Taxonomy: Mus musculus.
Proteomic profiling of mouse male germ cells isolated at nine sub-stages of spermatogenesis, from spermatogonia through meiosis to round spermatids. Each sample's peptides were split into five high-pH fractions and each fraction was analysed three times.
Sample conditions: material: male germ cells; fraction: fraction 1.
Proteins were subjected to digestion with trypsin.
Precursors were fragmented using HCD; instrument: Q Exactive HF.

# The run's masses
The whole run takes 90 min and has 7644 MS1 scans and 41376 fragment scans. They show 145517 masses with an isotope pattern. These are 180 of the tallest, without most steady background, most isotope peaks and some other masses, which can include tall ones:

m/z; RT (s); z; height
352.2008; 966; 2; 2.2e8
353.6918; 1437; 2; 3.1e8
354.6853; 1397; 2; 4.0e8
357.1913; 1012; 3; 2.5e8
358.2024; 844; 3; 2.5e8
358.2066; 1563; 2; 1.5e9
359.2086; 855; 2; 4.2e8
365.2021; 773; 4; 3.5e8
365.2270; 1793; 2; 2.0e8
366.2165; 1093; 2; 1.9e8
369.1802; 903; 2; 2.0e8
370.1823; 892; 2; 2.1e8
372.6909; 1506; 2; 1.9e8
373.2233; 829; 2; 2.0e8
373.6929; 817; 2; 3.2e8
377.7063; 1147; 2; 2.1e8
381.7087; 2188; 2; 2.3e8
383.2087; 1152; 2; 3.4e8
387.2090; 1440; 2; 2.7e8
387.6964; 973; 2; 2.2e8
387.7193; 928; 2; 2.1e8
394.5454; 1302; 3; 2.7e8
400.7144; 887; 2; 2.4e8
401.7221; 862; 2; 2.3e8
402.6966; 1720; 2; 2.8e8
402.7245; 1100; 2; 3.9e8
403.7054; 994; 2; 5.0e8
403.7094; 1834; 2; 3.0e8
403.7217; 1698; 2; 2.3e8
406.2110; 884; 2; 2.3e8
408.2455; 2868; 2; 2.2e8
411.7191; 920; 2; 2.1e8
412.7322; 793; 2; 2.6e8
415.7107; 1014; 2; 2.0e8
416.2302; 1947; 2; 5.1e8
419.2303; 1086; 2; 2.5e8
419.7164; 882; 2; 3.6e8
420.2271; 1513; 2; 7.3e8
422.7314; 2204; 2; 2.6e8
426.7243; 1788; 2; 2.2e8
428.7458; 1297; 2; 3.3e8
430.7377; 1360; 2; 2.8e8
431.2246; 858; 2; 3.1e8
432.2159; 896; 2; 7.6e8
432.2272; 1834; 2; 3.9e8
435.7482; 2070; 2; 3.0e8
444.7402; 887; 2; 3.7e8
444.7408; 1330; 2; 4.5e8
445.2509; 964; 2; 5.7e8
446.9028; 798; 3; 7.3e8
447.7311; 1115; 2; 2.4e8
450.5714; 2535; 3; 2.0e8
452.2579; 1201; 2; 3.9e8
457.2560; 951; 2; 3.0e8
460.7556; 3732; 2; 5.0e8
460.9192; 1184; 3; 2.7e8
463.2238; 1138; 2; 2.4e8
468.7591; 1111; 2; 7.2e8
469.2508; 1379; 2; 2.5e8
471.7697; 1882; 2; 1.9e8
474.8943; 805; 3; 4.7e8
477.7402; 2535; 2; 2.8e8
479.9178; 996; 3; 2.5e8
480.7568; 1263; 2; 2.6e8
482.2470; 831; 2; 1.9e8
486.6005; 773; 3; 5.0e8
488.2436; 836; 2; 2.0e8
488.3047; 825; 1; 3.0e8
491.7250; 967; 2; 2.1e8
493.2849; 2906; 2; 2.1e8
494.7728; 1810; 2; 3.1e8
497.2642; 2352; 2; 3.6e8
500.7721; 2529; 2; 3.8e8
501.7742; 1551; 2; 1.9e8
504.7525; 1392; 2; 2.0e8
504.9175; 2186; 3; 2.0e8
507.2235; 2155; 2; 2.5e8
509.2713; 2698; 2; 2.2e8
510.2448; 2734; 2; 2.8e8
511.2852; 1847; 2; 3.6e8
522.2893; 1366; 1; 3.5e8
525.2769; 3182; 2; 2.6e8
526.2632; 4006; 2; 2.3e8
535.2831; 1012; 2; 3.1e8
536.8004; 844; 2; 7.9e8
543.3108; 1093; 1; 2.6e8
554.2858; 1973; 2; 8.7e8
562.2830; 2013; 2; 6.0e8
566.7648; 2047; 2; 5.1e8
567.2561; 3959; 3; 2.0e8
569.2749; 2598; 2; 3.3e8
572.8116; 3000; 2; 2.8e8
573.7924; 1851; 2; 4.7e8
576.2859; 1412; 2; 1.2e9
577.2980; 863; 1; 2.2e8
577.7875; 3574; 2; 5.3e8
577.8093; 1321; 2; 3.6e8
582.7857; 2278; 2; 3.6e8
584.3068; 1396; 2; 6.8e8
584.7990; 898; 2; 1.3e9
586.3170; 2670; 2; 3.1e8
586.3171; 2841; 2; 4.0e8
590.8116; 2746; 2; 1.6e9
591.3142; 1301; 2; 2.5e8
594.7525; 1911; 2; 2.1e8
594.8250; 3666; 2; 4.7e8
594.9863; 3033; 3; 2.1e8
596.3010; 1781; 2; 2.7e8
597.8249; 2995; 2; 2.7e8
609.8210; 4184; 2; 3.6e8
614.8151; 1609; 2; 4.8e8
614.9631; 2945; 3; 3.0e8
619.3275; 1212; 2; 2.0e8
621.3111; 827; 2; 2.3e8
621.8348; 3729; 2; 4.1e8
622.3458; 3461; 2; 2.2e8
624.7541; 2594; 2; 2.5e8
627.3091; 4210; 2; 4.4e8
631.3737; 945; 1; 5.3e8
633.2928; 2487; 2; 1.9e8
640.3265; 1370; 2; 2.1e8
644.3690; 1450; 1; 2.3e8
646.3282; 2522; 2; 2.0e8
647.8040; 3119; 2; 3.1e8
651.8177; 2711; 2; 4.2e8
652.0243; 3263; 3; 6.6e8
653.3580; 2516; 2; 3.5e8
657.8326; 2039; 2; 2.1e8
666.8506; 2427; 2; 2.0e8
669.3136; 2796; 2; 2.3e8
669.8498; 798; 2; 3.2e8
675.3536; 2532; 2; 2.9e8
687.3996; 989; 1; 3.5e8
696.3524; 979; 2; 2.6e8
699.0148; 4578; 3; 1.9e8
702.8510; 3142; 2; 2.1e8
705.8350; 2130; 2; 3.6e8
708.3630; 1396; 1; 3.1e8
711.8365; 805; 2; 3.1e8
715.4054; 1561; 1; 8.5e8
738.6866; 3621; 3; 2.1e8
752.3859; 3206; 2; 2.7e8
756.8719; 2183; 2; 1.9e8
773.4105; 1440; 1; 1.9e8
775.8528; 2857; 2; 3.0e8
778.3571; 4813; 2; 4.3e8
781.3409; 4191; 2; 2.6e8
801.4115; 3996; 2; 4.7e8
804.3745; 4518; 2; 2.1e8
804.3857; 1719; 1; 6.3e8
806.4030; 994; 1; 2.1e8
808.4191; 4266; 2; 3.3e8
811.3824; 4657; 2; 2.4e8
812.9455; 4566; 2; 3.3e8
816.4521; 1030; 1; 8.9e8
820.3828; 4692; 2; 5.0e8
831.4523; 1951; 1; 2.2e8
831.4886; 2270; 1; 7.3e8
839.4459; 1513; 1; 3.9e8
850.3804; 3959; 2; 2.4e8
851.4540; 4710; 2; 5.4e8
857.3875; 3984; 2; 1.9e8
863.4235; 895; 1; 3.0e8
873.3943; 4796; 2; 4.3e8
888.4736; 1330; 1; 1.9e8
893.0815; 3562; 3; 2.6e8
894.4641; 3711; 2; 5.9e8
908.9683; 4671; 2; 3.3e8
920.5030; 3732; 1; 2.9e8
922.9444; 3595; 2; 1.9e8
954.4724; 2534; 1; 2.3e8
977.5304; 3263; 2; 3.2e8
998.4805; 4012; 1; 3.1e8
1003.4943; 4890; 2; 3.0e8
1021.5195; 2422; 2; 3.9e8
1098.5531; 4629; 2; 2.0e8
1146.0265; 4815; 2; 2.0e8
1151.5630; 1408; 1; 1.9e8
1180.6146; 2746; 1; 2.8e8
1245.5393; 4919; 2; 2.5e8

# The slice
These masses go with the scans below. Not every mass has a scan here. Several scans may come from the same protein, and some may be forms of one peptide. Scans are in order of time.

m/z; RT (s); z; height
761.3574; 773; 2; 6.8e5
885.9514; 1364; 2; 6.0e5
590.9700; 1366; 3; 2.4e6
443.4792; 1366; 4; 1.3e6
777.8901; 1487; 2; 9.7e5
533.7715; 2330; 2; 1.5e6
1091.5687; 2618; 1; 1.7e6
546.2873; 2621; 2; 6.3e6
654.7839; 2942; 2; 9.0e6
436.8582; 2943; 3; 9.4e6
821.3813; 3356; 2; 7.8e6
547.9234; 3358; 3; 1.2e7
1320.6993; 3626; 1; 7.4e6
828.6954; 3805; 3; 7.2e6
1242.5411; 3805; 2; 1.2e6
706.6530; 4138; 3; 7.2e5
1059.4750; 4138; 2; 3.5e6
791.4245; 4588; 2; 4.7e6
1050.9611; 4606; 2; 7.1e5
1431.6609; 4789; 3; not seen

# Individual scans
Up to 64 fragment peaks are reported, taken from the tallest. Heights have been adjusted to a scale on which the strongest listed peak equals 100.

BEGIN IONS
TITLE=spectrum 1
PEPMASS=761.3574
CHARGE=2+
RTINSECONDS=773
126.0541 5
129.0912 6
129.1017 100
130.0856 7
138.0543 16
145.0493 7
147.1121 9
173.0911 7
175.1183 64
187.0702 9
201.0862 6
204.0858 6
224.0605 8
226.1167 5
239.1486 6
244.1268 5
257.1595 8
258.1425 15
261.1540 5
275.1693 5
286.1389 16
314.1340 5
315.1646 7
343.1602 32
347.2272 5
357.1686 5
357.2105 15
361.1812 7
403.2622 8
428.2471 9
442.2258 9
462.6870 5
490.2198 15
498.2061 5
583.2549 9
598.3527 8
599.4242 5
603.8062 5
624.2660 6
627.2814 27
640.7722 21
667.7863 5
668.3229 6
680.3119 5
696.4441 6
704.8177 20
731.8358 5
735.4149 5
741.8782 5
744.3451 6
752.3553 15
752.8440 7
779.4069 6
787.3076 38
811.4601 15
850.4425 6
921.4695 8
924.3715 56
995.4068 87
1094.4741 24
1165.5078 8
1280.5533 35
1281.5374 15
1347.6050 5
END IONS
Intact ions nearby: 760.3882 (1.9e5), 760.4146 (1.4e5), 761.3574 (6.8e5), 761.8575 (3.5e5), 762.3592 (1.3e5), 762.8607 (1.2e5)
What each peak is: y8+ = 995.4068; y1+ = 175.1183; y7+ = 924.3715; y6+ = 787.3076; y11+ = 1280.5533; y5+ = 627.2814; y9+ = 1094.4741; y11++ = 640.7722; y12++ = 704.8177; int(DAV) = 286.1389; y4+ = 490.2198; b3+ = 357.2105; precursor-H2O++ = 752.3553; y10++ = 583.2549; int(DA) = 187.0702; b4+ = 428.2471; y10+ = 1165.5078; b6+ = 598.3527; y3+ = 361.1812; precursor-NH3++ = 752.8440; int(KDA) = 315.1646; int(EA-CO) = 173.0911; int(EA) = 201.0862; b7+ = 735.4149; int(KD) = 244.1268; b12+ = 1347.6050; y7++ = 462.6870; y8++ = 498.2061
Assignment: LKDAVAHC[+57.0215]HEADR
Estimated confidence: 99%
From: E3 SUMO-protein ligase RanBP2 (Ranbp2, Q9ERU9)

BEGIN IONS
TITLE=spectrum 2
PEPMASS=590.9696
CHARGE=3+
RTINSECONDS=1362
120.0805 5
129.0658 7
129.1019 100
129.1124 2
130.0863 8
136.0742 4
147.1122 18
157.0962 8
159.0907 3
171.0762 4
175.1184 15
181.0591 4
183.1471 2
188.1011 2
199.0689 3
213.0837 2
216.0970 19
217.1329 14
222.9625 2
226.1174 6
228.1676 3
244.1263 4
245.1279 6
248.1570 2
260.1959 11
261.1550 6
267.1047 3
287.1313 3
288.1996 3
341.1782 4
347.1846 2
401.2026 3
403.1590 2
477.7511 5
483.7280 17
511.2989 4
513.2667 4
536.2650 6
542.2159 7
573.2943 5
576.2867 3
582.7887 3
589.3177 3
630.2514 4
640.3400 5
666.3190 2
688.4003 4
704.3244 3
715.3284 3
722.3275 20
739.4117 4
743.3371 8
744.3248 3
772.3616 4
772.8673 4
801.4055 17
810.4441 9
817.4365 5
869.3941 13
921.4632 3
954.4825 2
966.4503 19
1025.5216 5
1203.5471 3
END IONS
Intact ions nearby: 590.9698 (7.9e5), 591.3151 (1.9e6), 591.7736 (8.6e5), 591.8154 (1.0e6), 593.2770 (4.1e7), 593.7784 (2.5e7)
What each peak is: y1-H2O+ = 129.1019; y1+ = 147.1122; y7+ = 801.4055; y2+ = 260.1959; y1-NH3+ = 130.0863; y9-H2O+ = 1025.5216; y13++ isotope = 772.8673; y9-H2O++ = 513.2667; y13++ = 772.3616; y12-NH3++ = 715.3284; b2+ = 228.1676; y5+ = 576.2867; y7++ = 401.2026; y10+ = 1203.5471; y11++ = 666.3190
Assignment: VKPDKC[+57.0215]ELPQNSDIK
Estimated confidence: 90%
From: E3 SUMO-protein ligase RanBP2 (Ranbp2, Q9ERU9)

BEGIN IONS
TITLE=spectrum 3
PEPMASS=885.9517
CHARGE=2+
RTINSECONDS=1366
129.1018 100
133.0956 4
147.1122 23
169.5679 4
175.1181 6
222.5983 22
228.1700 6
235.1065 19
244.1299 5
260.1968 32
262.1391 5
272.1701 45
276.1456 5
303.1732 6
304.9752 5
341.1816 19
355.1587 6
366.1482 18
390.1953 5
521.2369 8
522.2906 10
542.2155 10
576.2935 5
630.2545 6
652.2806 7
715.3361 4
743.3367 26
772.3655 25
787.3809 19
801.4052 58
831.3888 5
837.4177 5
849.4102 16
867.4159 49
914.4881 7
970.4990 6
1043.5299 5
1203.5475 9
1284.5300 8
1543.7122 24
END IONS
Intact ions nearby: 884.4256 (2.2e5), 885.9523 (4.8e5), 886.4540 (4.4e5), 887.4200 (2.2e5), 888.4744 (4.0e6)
Same neutral mass as scan 2, in a different charge state and at about the same time. Shared peaks include that scan's b2+, y1+, y2+, y5+, y7+, y10+ and y13++.
What each peak is: y1-H2O+ = 129.1018; y7+ = 801.4052; y2+ = 260.1968; int(PDKC[+57.0215]EL) = 743.3367; y13++ = 772.3655; y13+ = 1543.7122; y1+ = 147.1122; int(KPD) = 341.1816; int(PQNSD) = 542.2155; y10+ = 1203.5475; y8+ = 914.4881; b2+ = 228.1700; b8+ = 970.4990; int(PDKC[+57.0215]E) = 630.2545; y5+ = 576.2935; y9+ = 1043.5299; y12-NH3++ = 715.3361
Assignment: VKPDKC[+57.0215]ELPQNSDIK
Estimated confidence: 99%
From: E3 SUMO-protein ligase RanBP2 (Ranbp2, Q9ERU9)

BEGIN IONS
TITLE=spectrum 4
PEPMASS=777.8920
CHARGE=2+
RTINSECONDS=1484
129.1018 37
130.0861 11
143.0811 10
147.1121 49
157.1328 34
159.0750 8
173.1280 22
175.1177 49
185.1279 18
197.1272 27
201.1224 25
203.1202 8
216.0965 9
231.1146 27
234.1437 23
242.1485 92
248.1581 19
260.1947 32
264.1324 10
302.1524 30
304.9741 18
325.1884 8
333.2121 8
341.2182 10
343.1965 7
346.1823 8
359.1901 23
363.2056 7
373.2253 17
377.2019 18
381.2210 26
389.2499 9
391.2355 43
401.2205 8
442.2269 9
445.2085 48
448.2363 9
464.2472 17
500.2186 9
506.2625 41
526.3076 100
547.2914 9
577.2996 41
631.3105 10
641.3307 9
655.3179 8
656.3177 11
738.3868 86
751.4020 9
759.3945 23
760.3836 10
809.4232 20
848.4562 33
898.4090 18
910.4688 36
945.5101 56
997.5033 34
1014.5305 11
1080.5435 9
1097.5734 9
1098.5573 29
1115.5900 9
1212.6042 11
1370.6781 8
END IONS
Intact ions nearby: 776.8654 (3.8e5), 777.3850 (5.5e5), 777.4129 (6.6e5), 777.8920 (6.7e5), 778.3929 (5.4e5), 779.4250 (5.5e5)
What each peak is: y4+ = 526.3076; b3+ = 242.1485; y6+ = 738.3868; y1+ = 175.1177; y8+ = 910.4688; a2+ = 157.1328; y9+ = 997.5033; y10+ = 1098.5573; y7+ = 809.4232; b2+ = 185.1279; y11+ = 1212.6042; y10-H2O+ = 1080.5435; y5+ = 641.3307; y3+ = 389.2499; y13+ = 1370.6781; b4-H2O+ = 325.1884; b4+ = 343.1965
Assignment: ALGTNTSTAPN[+0.9840]HTLR
Estimated confidence: 99%
From: E3 SUMO-protein ligase RanBP2 (Ranbp2, Q9ERU9)

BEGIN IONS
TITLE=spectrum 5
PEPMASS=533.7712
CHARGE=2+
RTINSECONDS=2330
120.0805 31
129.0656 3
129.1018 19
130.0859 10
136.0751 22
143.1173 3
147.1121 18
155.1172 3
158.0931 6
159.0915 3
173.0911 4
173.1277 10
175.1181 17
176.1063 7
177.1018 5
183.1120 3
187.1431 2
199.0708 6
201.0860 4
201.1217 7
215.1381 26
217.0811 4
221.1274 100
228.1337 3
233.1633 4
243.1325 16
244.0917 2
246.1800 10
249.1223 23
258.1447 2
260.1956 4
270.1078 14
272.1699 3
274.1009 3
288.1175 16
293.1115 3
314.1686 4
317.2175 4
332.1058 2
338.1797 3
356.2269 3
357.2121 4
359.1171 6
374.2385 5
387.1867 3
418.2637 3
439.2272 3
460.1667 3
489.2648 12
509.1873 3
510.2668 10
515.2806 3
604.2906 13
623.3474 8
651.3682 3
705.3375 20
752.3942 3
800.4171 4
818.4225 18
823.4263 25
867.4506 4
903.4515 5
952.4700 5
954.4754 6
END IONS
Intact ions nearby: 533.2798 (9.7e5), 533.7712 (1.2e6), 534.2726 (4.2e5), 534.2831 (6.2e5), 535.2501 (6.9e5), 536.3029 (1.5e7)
What each peak is: a2+ = 221.1274; immonium F = 120.0805; int(LT) = 215.1381; b2+ = 249.1223; y6+ = 705.3375; y1-H2O+ = 129.1018; y7+ = 818.4225; y1+ = 147.1121; y5+ = 604.2906; y4+ = 489.2648; y2+ = 246.1800; y1-NH3+ = 130.0859; int(N[+0.9840]DQ) = 359.1171; int(TN[+0.9840]-H2O) = 199.0708; y3+ = 374.2385; y3-NH3+ = 357.2121; y7-H2O+ = 800.4171; int(TN[+0.9840]) = 217.0811; int(QV) = 228.1337; int(TN[+0.9840]DQ) = 460.1667; y3-H2O+ = 356.2269; int(DQ) = 244.0917; int(TN[+0.9840]D) = 332.1058; int(LT-CO) = 187.1431
Assignment: TFLTN[+0.9840]DQVK
Estimated confidence: 99%
From: E3 SUMO-protein ligase RanBP2 (Ranbp2, Q9ERU9)

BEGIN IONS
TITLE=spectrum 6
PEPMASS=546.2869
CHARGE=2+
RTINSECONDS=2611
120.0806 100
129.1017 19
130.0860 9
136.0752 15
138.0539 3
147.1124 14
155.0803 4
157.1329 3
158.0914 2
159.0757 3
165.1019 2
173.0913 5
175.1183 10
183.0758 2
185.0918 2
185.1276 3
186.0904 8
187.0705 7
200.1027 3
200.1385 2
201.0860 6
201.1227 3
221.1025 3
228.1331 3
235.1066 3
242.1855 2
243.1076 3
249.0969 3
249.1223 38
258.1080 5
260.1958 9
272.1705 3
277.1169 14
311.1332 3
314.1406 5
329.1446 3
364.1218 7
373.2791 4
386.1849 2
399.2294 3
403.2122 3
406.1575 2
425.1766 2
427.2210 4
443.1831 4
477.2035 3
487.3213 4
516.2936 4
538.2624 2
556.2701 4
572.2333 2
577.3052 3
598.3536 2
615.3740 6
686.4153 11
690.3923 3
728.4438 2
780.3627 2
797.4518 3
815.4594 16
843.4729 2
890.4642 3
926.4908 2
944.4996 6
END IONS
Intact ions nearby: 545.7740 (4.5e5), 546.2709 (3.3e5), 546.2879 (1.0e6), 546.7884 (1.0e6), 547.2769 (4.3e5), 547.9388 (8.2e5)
What each peak is: immonium F = 120.0806; a2+ = 249.1223; y1-H2O+ = 129.1017; y7+ = 815.4594; b2+ = 277.1169; y1+ = 147.1124; y6+ = 686.4153; y1-NH3+ = 130.0860; y2+ = 260.1958; y5+ = 615.3740; int(EA) = 201.0860; y8+ = 944.4996; int(EA-CO) = 173.0913; y4+ = 487.3213; int(EAQN) = 443.1831; y3+ = 373.2791; int(EAQ-H2O) = 311.1332; int(EAQ) = 329.1446; int(NI) = 228.1331; int(AQ) = 200.1027; int(QN) = 243.1076; y7-H2O+ = 797.4518; y7-H2O++ = 399.2294; int(NI-CO) = 200.1385; int(EA-H2O) = 183.0758; y2-H2O+ = 242.1855; y5-NH3+ = 598.3536; b3+ = 406.1575; y8-H2O+ = 926.4908
Assignment: FEEAQNILK
Estimated confidence: 99%
From: E3 SUMO-protein ligase RanBP2 (Ranbp2, Q9ERU9)

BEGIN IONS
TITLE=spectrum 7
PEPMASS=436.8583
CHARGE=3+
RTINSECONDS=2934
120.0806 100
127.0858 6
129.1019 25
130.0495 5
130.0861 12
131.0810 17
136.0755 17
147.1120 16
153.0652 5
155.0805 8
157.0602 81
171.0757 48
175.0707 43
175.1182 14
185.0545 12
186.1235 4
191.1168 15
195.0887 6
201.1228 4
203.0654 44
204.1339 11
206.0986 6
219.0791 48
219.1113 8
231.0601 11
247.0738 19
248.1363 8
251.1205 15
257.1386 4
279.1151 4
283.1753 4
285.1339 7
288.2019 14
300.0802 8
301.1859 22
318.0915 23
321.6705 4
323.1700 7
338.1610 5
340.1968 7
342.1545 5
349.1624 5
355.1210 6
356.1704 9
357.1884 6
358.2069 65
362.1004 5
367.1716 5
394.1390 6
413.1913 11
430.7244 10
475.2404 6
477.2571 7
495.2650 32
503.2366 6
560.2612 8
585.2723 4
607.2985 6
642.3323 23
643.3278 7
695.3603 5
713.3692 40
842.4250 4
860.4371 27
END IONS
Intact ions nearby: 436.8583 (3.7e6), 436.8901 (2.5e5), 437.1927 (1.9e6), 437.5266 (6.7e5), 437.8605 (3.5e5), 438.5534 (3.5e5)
What each peak is: immonium F = 120.0806; y4+ = 358.2069; int(DM-CO) = 219.0791; b2+ = 203.0654; a2+ = 175.0707; y7+ = 713.3692; y5+ = 495.2650; y8+ = 860.4371; y1-H2O+ = 129.1019; y6+ = 642.3323; b3+ = 318.0915; y3+ = 301.1859; int(DM) = 247.0738; y1+ = 147.1120; int(MF-CO) = 251.1205; int(FA-CO) = 191.1168; y1-NH3+ = 130.0861; b2-H2O+ = 185.0545; int(DD) = 231.0601; int(AFHG) = 413.1913; y2+ = 204.1339; y8++ = 430.7244; int(AFH) = 356.1704; int(FA) = 219.1113; b3-H2O+ = 300.0802; int(GP) = 155.0805; y5++ = 248.1363; y4-H2O+ = 340.1968; int(FH) = 285.1339; int(HG) = 195.0887; int(FAFH) = 503.2366; int(DMF) = 394.1390; y7++ = 357.1884; int(GP-CO) = 127.0858; int(FHG) = 342.1545; int(DDM) = 362.1004; int(HGPG) = 349.1624; y2-H2O+ = 186.1235; y3-H2O+ = 283.1753; int(MF) = 279.1151; y6++ = 321.6705; int(FH-CO) = 257.1386
Assignment: SDDMFAFHGPGK
Estimated confidence: 99%
From: E3 SUMO-protein ligase RanBP2 (Ranbp2, Q9ERU9)

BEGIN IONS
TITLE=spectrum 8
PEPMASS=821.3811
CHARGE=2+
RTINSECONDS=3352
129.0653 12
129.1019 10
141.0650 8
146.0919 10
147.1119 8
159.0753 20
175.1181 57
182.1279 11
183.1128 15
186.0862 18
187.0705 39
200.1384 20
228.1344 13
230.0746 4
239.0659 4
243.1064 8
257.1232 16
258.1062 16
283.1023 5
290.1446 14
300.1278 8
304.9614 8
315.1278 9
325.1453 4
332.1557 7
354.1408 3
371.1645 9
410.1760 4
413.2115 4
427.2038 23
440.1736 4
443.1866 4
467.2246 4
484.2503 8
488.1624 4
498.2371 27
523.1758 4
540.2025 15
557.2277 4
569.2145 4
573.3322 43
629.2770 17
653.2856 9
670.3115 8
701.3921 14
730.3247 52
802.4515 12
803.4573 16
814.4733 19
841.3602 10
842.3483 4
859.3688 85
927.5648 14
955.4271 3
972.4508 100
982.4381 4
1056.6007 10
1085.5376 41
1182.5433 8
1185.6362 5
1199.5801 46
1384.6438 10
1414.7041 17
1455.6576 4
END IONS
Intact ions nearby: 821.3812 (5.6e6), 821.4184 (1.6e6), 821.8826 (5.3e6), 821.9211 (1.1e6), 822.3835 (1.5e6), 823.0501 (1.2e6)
What each peak is: y8+ = 972.4508; y7+ = 859.3688; y1+ = 175.1181; y6+ = 730.3247; y10+ = 1199.5801; y9+ = 1085.5376; b2+ = 187.0705; y4+ = 498.2371; y3+ = 427.2038; int(NL-CO) = 200.1384; a2+ = 159.0753; int(GQ) = 186.0862; y5+ = 629.2770; int(AGQ) = 257.1232; b3+ = 258.1062; b6-NH3+ = 540.2025; y2+ = 290.1446; int(NL) = 228.1344; int(AG) = 129.0653; y7-H2O+ = 841.3602; y12+ = 1384.6438; b4+ = 315.1278; b7-NH3+ = 653.2856; int(AGQN) = 371.1645; y10-NH3+ = 1182.5433; int(GQN) = 300.1278; b7+ = 670.3115; int(QN) = 243.1064; b5+ = 443.1866; b6+ = 557.2277; int(GQNL) = 413.2115; y3-NH3+ = 410.1760; y7-NH3+ = 842.3483; y8-NH3+ = 955.4271
Assignment: GEAGQNLLETMAHDR
Estimated confidence: 99%
From: E3 SUMO-protein ligase RanBP2 (Ranbp2, Q9ERU9)

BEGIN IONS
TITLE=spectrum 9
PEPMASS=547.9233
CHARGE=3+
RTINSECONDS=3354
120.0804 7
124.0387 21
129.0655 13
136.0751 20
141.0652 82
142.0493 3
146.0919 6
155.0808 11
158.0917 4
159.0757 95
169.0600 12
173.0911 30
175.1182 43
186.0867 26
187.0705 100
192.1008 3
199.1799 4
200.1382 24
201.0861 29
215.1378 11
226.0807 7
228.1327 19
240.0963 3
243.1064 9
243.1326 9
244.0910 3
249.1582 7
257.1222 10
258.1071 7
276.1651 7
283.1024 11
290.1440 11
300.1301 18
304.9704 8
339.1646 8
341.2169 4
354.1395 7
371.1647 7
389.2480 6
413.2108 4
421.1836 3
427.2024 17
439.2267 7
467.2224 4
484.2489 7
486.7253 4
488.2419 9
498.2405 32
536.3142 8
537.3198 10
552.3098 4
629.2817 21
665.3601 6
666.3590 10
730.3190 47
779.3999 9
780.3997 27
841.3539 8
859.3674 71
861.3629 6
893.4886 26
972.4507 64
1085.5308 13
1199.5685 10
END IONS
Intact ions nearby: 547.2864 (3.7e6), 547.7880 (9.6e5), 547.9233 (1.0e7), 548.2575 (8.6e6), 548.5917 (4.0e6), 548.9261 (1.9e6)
The same neutral mass as scan 8, at another charge and at about the same time. Shared peaks include scan 8's y3+, y4+, y5+, y6+, y7+, y8+, y9+ and y10+.
What each peak is: b2+ = 187.0705; a2+ = 159.0757; y7+ = 859.3674; y8+ = 972.4507; y6+ = 730.3190; y1+ = 175.1182; y4+ = 498.2405; int(EA-CO) = 173.0911; int(EA) = 201.0861; int(GQ) = 186.0867; int(NL-CO) = 200.1382; y5+ = 629.2817; int(NL) = 228.1327; int(GQN) = 300.1301; y3+ = 427.2024; y9+ = 1085.5308; int(AG) = 129.0655; b2-H2O+ = 169.0600; y2+ = 290.1440; int(LE-CO) = 215.1378; int(AGQ) = 257.1222; y10+ = 1199.5685; int(QN) = 243.1064; int(LE) = 243.1326; y7-H2O+ = 841.3539; b3+ = 258.1071; int(AGQN) = 371.1647; y1-NH3+ = 158.0917; y8++ = 486.7253; int(NLL) = 341.2169; int(GQNL) = 413.2108; b3-H2O+ = 240.0963; y7-H2O++ = 421.1836
Assignment: GEAGQNLLETMAHDR
Estimated confidence: 99%
From: E3 SUMO-protein ligase RanBP2 (Ranbp2, Q9ERU9)

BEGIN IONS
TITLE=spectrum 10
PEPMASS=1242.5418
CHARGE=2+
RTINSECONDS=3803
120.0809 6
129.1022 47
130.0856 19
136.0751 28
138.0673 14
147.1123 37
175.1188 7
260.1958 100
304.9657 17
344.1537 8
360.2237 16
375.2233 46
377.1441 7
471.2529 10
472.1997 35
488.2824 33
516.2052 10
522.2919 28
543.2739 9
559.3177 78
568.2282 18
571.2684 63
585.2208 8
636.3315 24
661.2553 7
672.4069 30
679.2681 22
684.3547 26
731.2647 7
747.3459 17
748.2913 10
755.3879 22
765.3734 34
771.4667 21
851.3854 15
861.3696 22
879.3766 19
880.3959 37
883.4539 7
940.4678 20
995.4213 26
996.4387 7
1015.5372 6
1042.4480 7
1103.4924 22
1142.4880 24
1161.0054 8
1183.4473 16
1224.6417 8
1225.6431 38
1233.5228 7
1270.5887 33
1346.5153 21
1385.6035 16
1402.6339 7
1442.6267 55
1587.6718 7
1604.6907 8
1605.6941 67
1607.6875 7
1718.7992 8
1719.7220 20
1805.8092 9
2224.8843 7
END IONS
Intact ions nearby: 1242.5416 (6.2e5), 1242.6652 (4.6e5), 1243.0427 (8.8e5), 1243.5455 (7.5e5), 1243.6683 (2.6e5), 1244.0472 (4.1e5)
What each peak is: y2+ = 260.1958; y13+ = 1605.6941; y12+ = 1442.6267; y1-H2O+ = 129.1022; y3+ = 375.2233; y7+ = 880.3959; y1+ = 147.1123; y6+ = 765.3734; y10+ = 1270.5887; y4+ = 522.2919; immonium Y = 136.0751; y8+ = 995.4213; y5+ = 636.3315; y9+ = 1142.4880; y20++ = 1103.4924; b9-H2O+ = 861.3696; b7+ = 679.2681; b16+ = 1719.7220; b9+ = 879.3766; y1-NH3+ = 130.0856; y11+ = 1385.6035; y14-NH3++ = 851.3854; b8-H2O+ = 748.2913; y15+ = 1805.8092; b15+ = 1604.6907; int(TGGQ) = 344.1537; y21++ = 1161.0054; y14+ = 1718.7992; b7-H2O+ = 661.2553; b15-NH3+ = 1587.6718; b20+ = 2224.8843; b10+ = 1042.4480; int(NFD) = 377.1441; precursor-H2O++ = 1233.5228; immonium F = 120.0809
Assignment: YN[+0.9840]GTGGQSIYGDKFDDENFDLK
Estimated confidence: 98%
From: E3 SUMO-protein ligase RanBP2 (Ranbp2, Q9ERU9)

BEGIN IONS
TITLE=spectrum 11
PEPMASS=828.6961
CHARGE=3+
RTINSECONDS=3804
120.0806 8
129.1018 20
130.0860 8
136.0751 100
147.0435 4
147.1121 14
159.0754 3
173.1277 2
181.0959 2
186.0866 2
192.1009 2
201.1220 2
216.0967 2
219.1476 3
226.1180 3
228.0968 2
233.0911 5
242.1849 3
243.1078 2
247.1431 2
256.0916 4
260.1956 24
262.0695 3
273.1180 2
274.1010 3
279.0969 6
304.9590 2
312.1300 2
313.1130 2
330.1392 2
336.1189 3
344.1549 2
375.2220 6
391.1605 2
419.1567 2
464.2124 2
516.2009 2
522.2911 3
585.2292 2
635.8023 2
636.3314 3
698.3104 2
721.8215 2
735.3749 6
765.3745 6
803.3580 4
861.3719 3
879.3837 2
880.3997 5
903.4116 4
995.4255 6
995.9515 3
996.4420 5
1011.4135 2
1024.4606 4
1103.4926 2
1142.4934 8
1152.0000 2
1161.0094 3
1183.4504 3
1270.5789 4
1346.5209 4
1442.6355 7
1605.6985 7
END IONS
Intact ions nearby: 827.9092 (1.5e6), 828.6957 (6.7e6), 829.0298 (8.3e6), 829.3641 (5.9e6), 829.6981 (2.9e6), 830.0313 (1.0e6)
Same neutral mass as scan 10, at another charge and at about the same time. Shared peaks include that scan's y7+, y8+, y9+, y10+, y12+, y13+, y20++ and y21++.
What each peak is: immonium Y = 136.0751; y2+ = 260.1956; y1-H2O+ = 129.1018; y1+ = 147.1121; immonium F = 120.0806; y1-NH3+ = 130.0860; y9+ = 1142.4934; y13+ = 1605.6985; y12+ = 1442.6355; b2+ = 279.0969; y3+ = 375.2220; y8+ = 995.4255; y6+ = 765.3745; y7+ = 880.3997; int(N[+0.9840]GT-H2O) = 256.0916; y10+ = 1270.5789; y18++ = 1024.4606; y15++ = 903.4116; y13++ = 803.3580; int(N[+0.9840]GT) = 274.1010; b2-NH3+ = 262.0695; y21++ = 1161.0094; b3+ = 336.1189; y5+ = 636.3314; b9-H2O+ = 861.3719; y17++ = 995.9515; y4+ = 522.2911; y2-H2O+ = 242.1849; int(GT) = 159.0754; y20++ = 1103.4926; int(ENF) = 391.1605; b4-H2O+ = 419.1567; int(GGQ) = 243.1078; y21-H2O++ = 1152.0000; int(GQ) = 186.0866; y12++ = 721.8215; int(TGGQ) = 344.1549; int(SI) = 201.1220; int(GGQS) = 330.1392; int(SI-CO) = 173.1277; b9+ = 879.3837; y10++ = 635.8023; int(YGDK) = 464.2124; int(GQS) = 273.1180; int(QS) = 216.0967
Assignment: YN[+0.9840]GTGGQSIYGDKFDDENFDLK
Estimated confidence: 98%
From: E3 SUMO-protein ligase RanBP2 (Ranbp2, Q9ERU9)

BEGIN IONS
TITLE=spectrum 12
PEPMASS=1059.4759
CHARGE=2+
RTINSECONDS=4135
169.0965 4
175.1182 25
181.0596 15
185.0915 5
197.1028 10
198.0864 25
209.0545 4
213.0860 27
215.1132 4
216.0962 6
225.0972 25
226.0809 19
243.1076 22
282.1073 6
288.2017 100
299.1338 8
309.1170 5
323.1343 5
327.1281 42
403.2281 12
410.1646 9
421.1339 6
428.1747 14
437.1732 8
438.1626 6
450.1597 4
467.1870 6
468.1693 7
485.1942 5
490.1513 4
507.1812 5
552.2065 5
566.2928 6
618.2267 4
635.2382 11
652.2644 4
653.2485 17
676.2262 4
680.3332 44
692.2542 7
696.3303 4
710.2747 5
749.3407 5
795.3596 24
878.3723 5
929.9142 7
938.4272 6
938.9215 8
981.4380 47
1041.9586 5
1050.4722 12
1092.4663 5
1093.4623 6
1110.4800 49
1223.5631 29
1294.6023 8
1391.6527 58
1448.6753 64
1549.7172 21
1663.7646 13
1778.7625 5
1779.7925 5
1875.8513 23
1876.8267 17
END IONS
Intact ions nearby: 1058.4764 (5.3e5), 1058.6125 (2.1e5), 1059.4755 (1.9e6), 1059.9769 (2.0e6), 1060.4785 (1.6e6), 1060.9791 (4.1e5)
What each peak is: y2+ = 288.2017; y12+ = 1448.6753; y11+ = 1391.6527; y8+ = 1110.4800; y7+ = 981.4380; y5+ = 680.3332; int(NPD) = 327.1281; y9+ = 1223.5631; int(PD) = 213.0860; b2-H2O+ = 225.0972; int(NT-H2O) = 198.0864; y1+ = 175.1182; y6+ = 795.3596; y16+ = 1875.8513; b2+ = 243.1076; y13+ = 1549.7172; b2-NH3+ = 226.0809; b6-NH3+ = 653.2485; int(PDNT) = 428.1747; y14+ = 1663.7646; precursor-H2O++ = 1050.4722; y3+ = 403.2281; y16++ isotope = 938.9215; y10+ = 1294.6023; b4-H2O+ = 437.1732; y16-NH3++ = 929.9142; y16++ = 938.4272; int(NT) = 216.0962; y4+ = 566.2928; b4-NH3+ = 438.1626; y8-NH3+ = 1093.4623; b3-NH3+ = 323.1343; int(PDNTG) = 485.1942; y8-H2O+ = 1092.4663; int(PD-CO) = 185.0915; b7-NH3+ = 710.2747; b5-NH3+ = 552.2065; int(PA) = 169.0965; a2+ = 215.1132; b6-H2O+ = 652.2644; y11++ = 696.3303
Assignment: QNPDNTGPALEWDNYDLR
Estimated confidence: 99%
From: E3 SUMO-protein ligase RanBP2 (Ranbp2, Q9ERU9)

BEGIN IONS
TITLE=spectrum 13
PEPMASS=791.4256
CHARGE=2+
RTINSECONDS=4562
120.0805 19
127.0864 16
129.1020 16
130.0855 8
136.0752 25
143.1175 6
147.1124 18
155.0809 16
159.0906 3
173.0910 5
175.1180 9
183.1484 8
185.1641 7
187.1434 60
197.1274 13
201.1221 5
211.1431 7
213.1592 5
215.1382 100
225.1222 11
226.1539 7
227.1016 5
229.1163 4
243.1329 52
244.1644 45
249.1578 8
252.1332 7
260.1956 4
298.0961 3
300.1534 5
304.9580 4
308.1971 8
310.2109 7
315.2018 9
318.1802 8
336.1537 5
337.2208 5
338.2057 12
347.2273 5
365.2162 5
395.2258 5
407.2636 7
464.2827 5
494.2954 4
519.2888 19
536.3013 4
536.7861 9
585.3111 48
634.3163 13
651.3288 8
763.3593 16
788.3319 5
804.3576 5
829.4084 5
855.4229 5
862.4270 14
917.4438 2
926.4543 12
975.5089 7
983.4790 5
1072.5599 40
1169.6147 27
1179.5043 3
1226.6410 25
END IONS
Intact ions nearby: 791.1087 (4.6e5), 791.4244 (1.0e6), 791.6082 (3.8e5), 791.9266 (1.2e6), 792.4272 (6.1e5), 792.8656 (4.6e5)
What each peak is: a2+ = 215.1382; b2+ = 243.1329; y11++ = 585.3111; y2+ = 244.1644; y10+ = 1072.5599; y11+ = 1169.6147; y12+ = 1226.6410; immonium F = 120.0805; y5+ = 519.2888; y1+ = 147.1124; y1-H2O+ = 129.1020; y7+ = 763.3593; int(GP) = 155.0809; int(GP-CO) = 127.0864; y8+ = 862.4270; y6+ = 634.3163; b3-H2O+ = 338.2057; b2-H2O+ = 225.1222; y3+ = 315.2018; y10++ = 536.7861; y1-NH3+ = 130.0855; int(PPL) = 308.1971; int(PL-CO) = 183.1484; int(PPLVEN[+0.9840]) = 651.3288; y9+ = 975.5089; y2-H2O+ = 226.1539; int(PL) = 211.1431; int(PPLV) = 407.2636; int(GPP) = 252.1332; int(LV-CO) = 185.1641; int(PLV) = 310.2109; int(LGPP) = 365.2162; int(VE-CO) = 201.1221; b4-H2O+ = 395.2258; int(LV) = 213.1592; int(VE) = 229.1163
Assignment: ELLGPPLVEN[+0.9840]GFAPK
Estimated confidence: 99%
From: E3 SUMO-protein ligase RanBP2 (Ranbp2, Q9ERU9)

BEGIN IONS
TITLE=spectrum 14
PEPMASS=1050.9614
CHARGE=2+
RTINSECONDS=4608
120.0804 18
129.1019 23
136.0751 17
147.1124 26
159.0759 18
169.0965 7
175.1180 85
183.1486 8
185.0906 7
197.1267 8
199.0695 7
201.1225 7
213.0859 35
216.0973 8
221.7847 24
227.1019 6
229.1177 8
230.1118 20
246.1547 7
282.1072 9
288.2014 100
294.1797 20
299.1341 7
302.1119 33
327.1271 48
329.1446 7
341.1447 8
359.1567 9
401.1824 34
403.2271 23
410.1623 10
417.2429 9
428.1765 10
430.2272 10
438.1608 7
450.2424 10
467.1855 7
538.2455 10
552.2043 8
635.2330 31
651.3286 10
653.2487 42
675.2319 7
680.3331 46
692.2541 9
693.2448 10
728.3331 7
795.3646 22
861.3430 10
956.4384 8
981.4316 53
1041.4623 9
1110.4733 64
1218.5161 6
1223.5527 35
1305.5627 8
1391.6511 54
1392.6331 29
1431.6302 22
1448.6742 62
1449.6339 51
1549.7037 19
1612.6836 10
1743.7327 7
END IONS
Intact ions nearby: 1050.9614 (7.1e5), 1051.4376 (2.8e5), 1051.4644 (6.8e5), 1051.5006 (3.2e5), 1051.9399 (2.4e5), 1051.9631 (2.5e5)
Against scan 12, this peptide measures about 17.03 Da lighter. The peaks in common include scan 12's y5+, y6+, y7+, y8+, y9+, y11+, y12+ and y13+.
What each peak is: y2+ = 288.2014; y1+ = 175.1180; y8+ = 1110.4733; y12+ = 1448.6742; y11+ = 1391.6511; y7+ = 981.4316; int(NPD) = 327.1271; y5+ = 680.3331; b6+ = 653.2487; int(PD) = 213.0859; y9+ = 1223.5527; int(WD) = 302.1119; b6-H2O+ = 635.2330; y3+ = 403.2271; y6+ = 795.3646; y12-NH3+ = 1431.6302; y13+ = 1549.7037; immonium Y = 136.0751; b7-NH3+ = 693.2448; b9-NH3+ = 861.3430; int(PDNT) = 428.1765; a4+ = 410.1623; b7-H2O+ = 692.2541; b5+ = 552.2043; int(NT) = 216.0973; int(DL) = 229.1177; int(DL-CO) = 201.1225; int(PD-CO) = 185.0906; int(PA) = 169.0965; b4+ = 438.1608
Assignment: [-17.0265]-QNPDNTGPALEWDNYDLR
Estimated confidence: 99%
From: E3 SUMO-protein ligase RanBP2 (Ranbp2, Q9ERU9)
Apparently also in the isolation window: SAAEMYGSSFDLDYDFQR, charge 2, m/z 1051.44; its peaks: b2+ = 159.0759; b3+ = 230.1118; b4+ = 359.1567; y3+ = 450.2424; y5+ = 728.3331; y7+ = 956.4384; y10+ = 1305.5627; y13+ = 1612.6836; y14+ = 1743.7327

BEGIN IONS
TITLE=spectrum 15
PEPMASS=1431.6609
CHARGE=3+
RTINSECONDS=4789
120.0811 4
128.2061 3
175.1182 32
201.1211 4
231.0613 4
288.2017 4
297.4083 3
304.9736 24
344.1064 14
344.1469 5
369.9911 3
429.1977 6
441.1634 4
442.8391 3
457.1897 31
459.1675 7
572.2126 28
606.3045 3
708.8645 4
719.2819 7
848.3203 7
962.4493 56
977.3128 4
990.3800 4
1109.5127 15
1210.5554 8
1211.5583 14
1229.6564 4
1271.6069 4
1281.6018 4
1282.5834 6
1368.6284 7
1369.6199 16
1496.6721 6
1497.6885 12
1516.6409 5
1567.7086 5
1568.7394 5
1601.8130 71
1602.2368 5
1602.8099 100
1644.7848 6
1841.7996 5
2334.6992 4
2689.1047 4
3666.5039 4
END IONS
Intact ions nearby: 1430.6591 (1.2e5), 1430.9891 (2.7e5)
What each peak is: b16++ = 962.4493; y1+ = 175.1182; y24++ = 1369.6199; y26++ = 1497.6885; y2+ = 288.2017; b11-NH3+ = 1281.6018; immonium F = 120.0811; b10++ = 606.3045
Assignment: LPPQQHIYAYSQQMHTPPVQSSSAC[+57.0215]MFSQEMYGPPLR via the M+1 peak
Estimated confidence: 60%
From: E3 SUMO-protein ligase RanBP2 (Ranbp2, Q9ERU9), if the peptide is right

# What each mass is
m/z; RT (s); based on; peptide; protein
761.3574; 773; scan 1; LKDAVAHC[+57.0215]HEADR; Ranbp2
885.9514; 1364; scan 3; VKPDKC[+57.0215]ELPQNSDIK; Ranbp2
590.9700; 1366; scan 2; VKPDKC[+57.0215]ELPQNSDIK; Ranbp2
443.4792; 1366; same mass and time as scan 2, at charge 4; VKPDKC[+57.0215]ELPQNSDIK; Ranbp2
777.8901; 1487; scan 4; ALGTNTSTAPN[+0.9840]HTLR; Ranbp2
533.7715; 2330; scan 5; TFLTN[+0.9840]DQVK; Ranbp2
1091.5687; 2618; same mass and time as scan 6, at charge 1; FEEAQNILK; Ranbp2
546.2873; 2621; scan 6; FEEAQNILK; Ranbp2
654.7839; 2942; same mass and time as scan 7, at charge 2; SDDMFAFHGPGK; Ranbp2
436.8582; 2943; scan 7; SDDMFAFHGPGK; Ranbp2
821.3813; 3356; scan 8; GEAGQNLLETMAHDR; Ranbp2
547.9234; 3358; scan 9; GEAGQNLLETMAHDR; Ranbp2
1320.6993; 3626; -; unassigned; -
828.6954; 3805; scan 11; YN[+0.9840]GTGGQSIYGDKFDDENFDLK; Ranbp2
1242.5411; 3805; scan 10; YN[+0.9840]GTGGQSIYGDKFDDENFDLK; Ranbp2
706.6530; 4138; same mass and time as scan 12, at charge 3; QNPDNTGPALEWDNYDLR; Ranbp2
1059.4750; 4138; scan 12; QNPDNTGPALEWDNYDLR; Ranbp2
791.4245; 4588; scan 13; ELLGPPLVEN[+0.9840]GFAPK; Ranbp2
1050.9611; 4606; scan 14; [-17.0265]-QNPDNTGPALEWDNYDLR; Ranbp2
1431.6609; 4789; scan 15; LPPQQHIYAYSQQMHTPPVQSSSAC[+57.0215]MFSQEMYGPPLR via the M+1 peak (uncertain); Ranbp2, if the peptide is right

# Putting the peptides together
- Scans 1, 2, 3, 4, 5, 6, 7, 8, 9, 10, 11, 12, 13 and 14: 10 peptides of E3 SUMO-protein ligase RanBP2 (Ranbp2, Q9ERU9). These scans cover residues 181-193, 336-350, 1122-1133, 1292-1315, 1379-1393, 2019-2027, 2050-2067, 2410-2424 and 2959-2980 of its 3053 residues. Scan 15 may belong here too.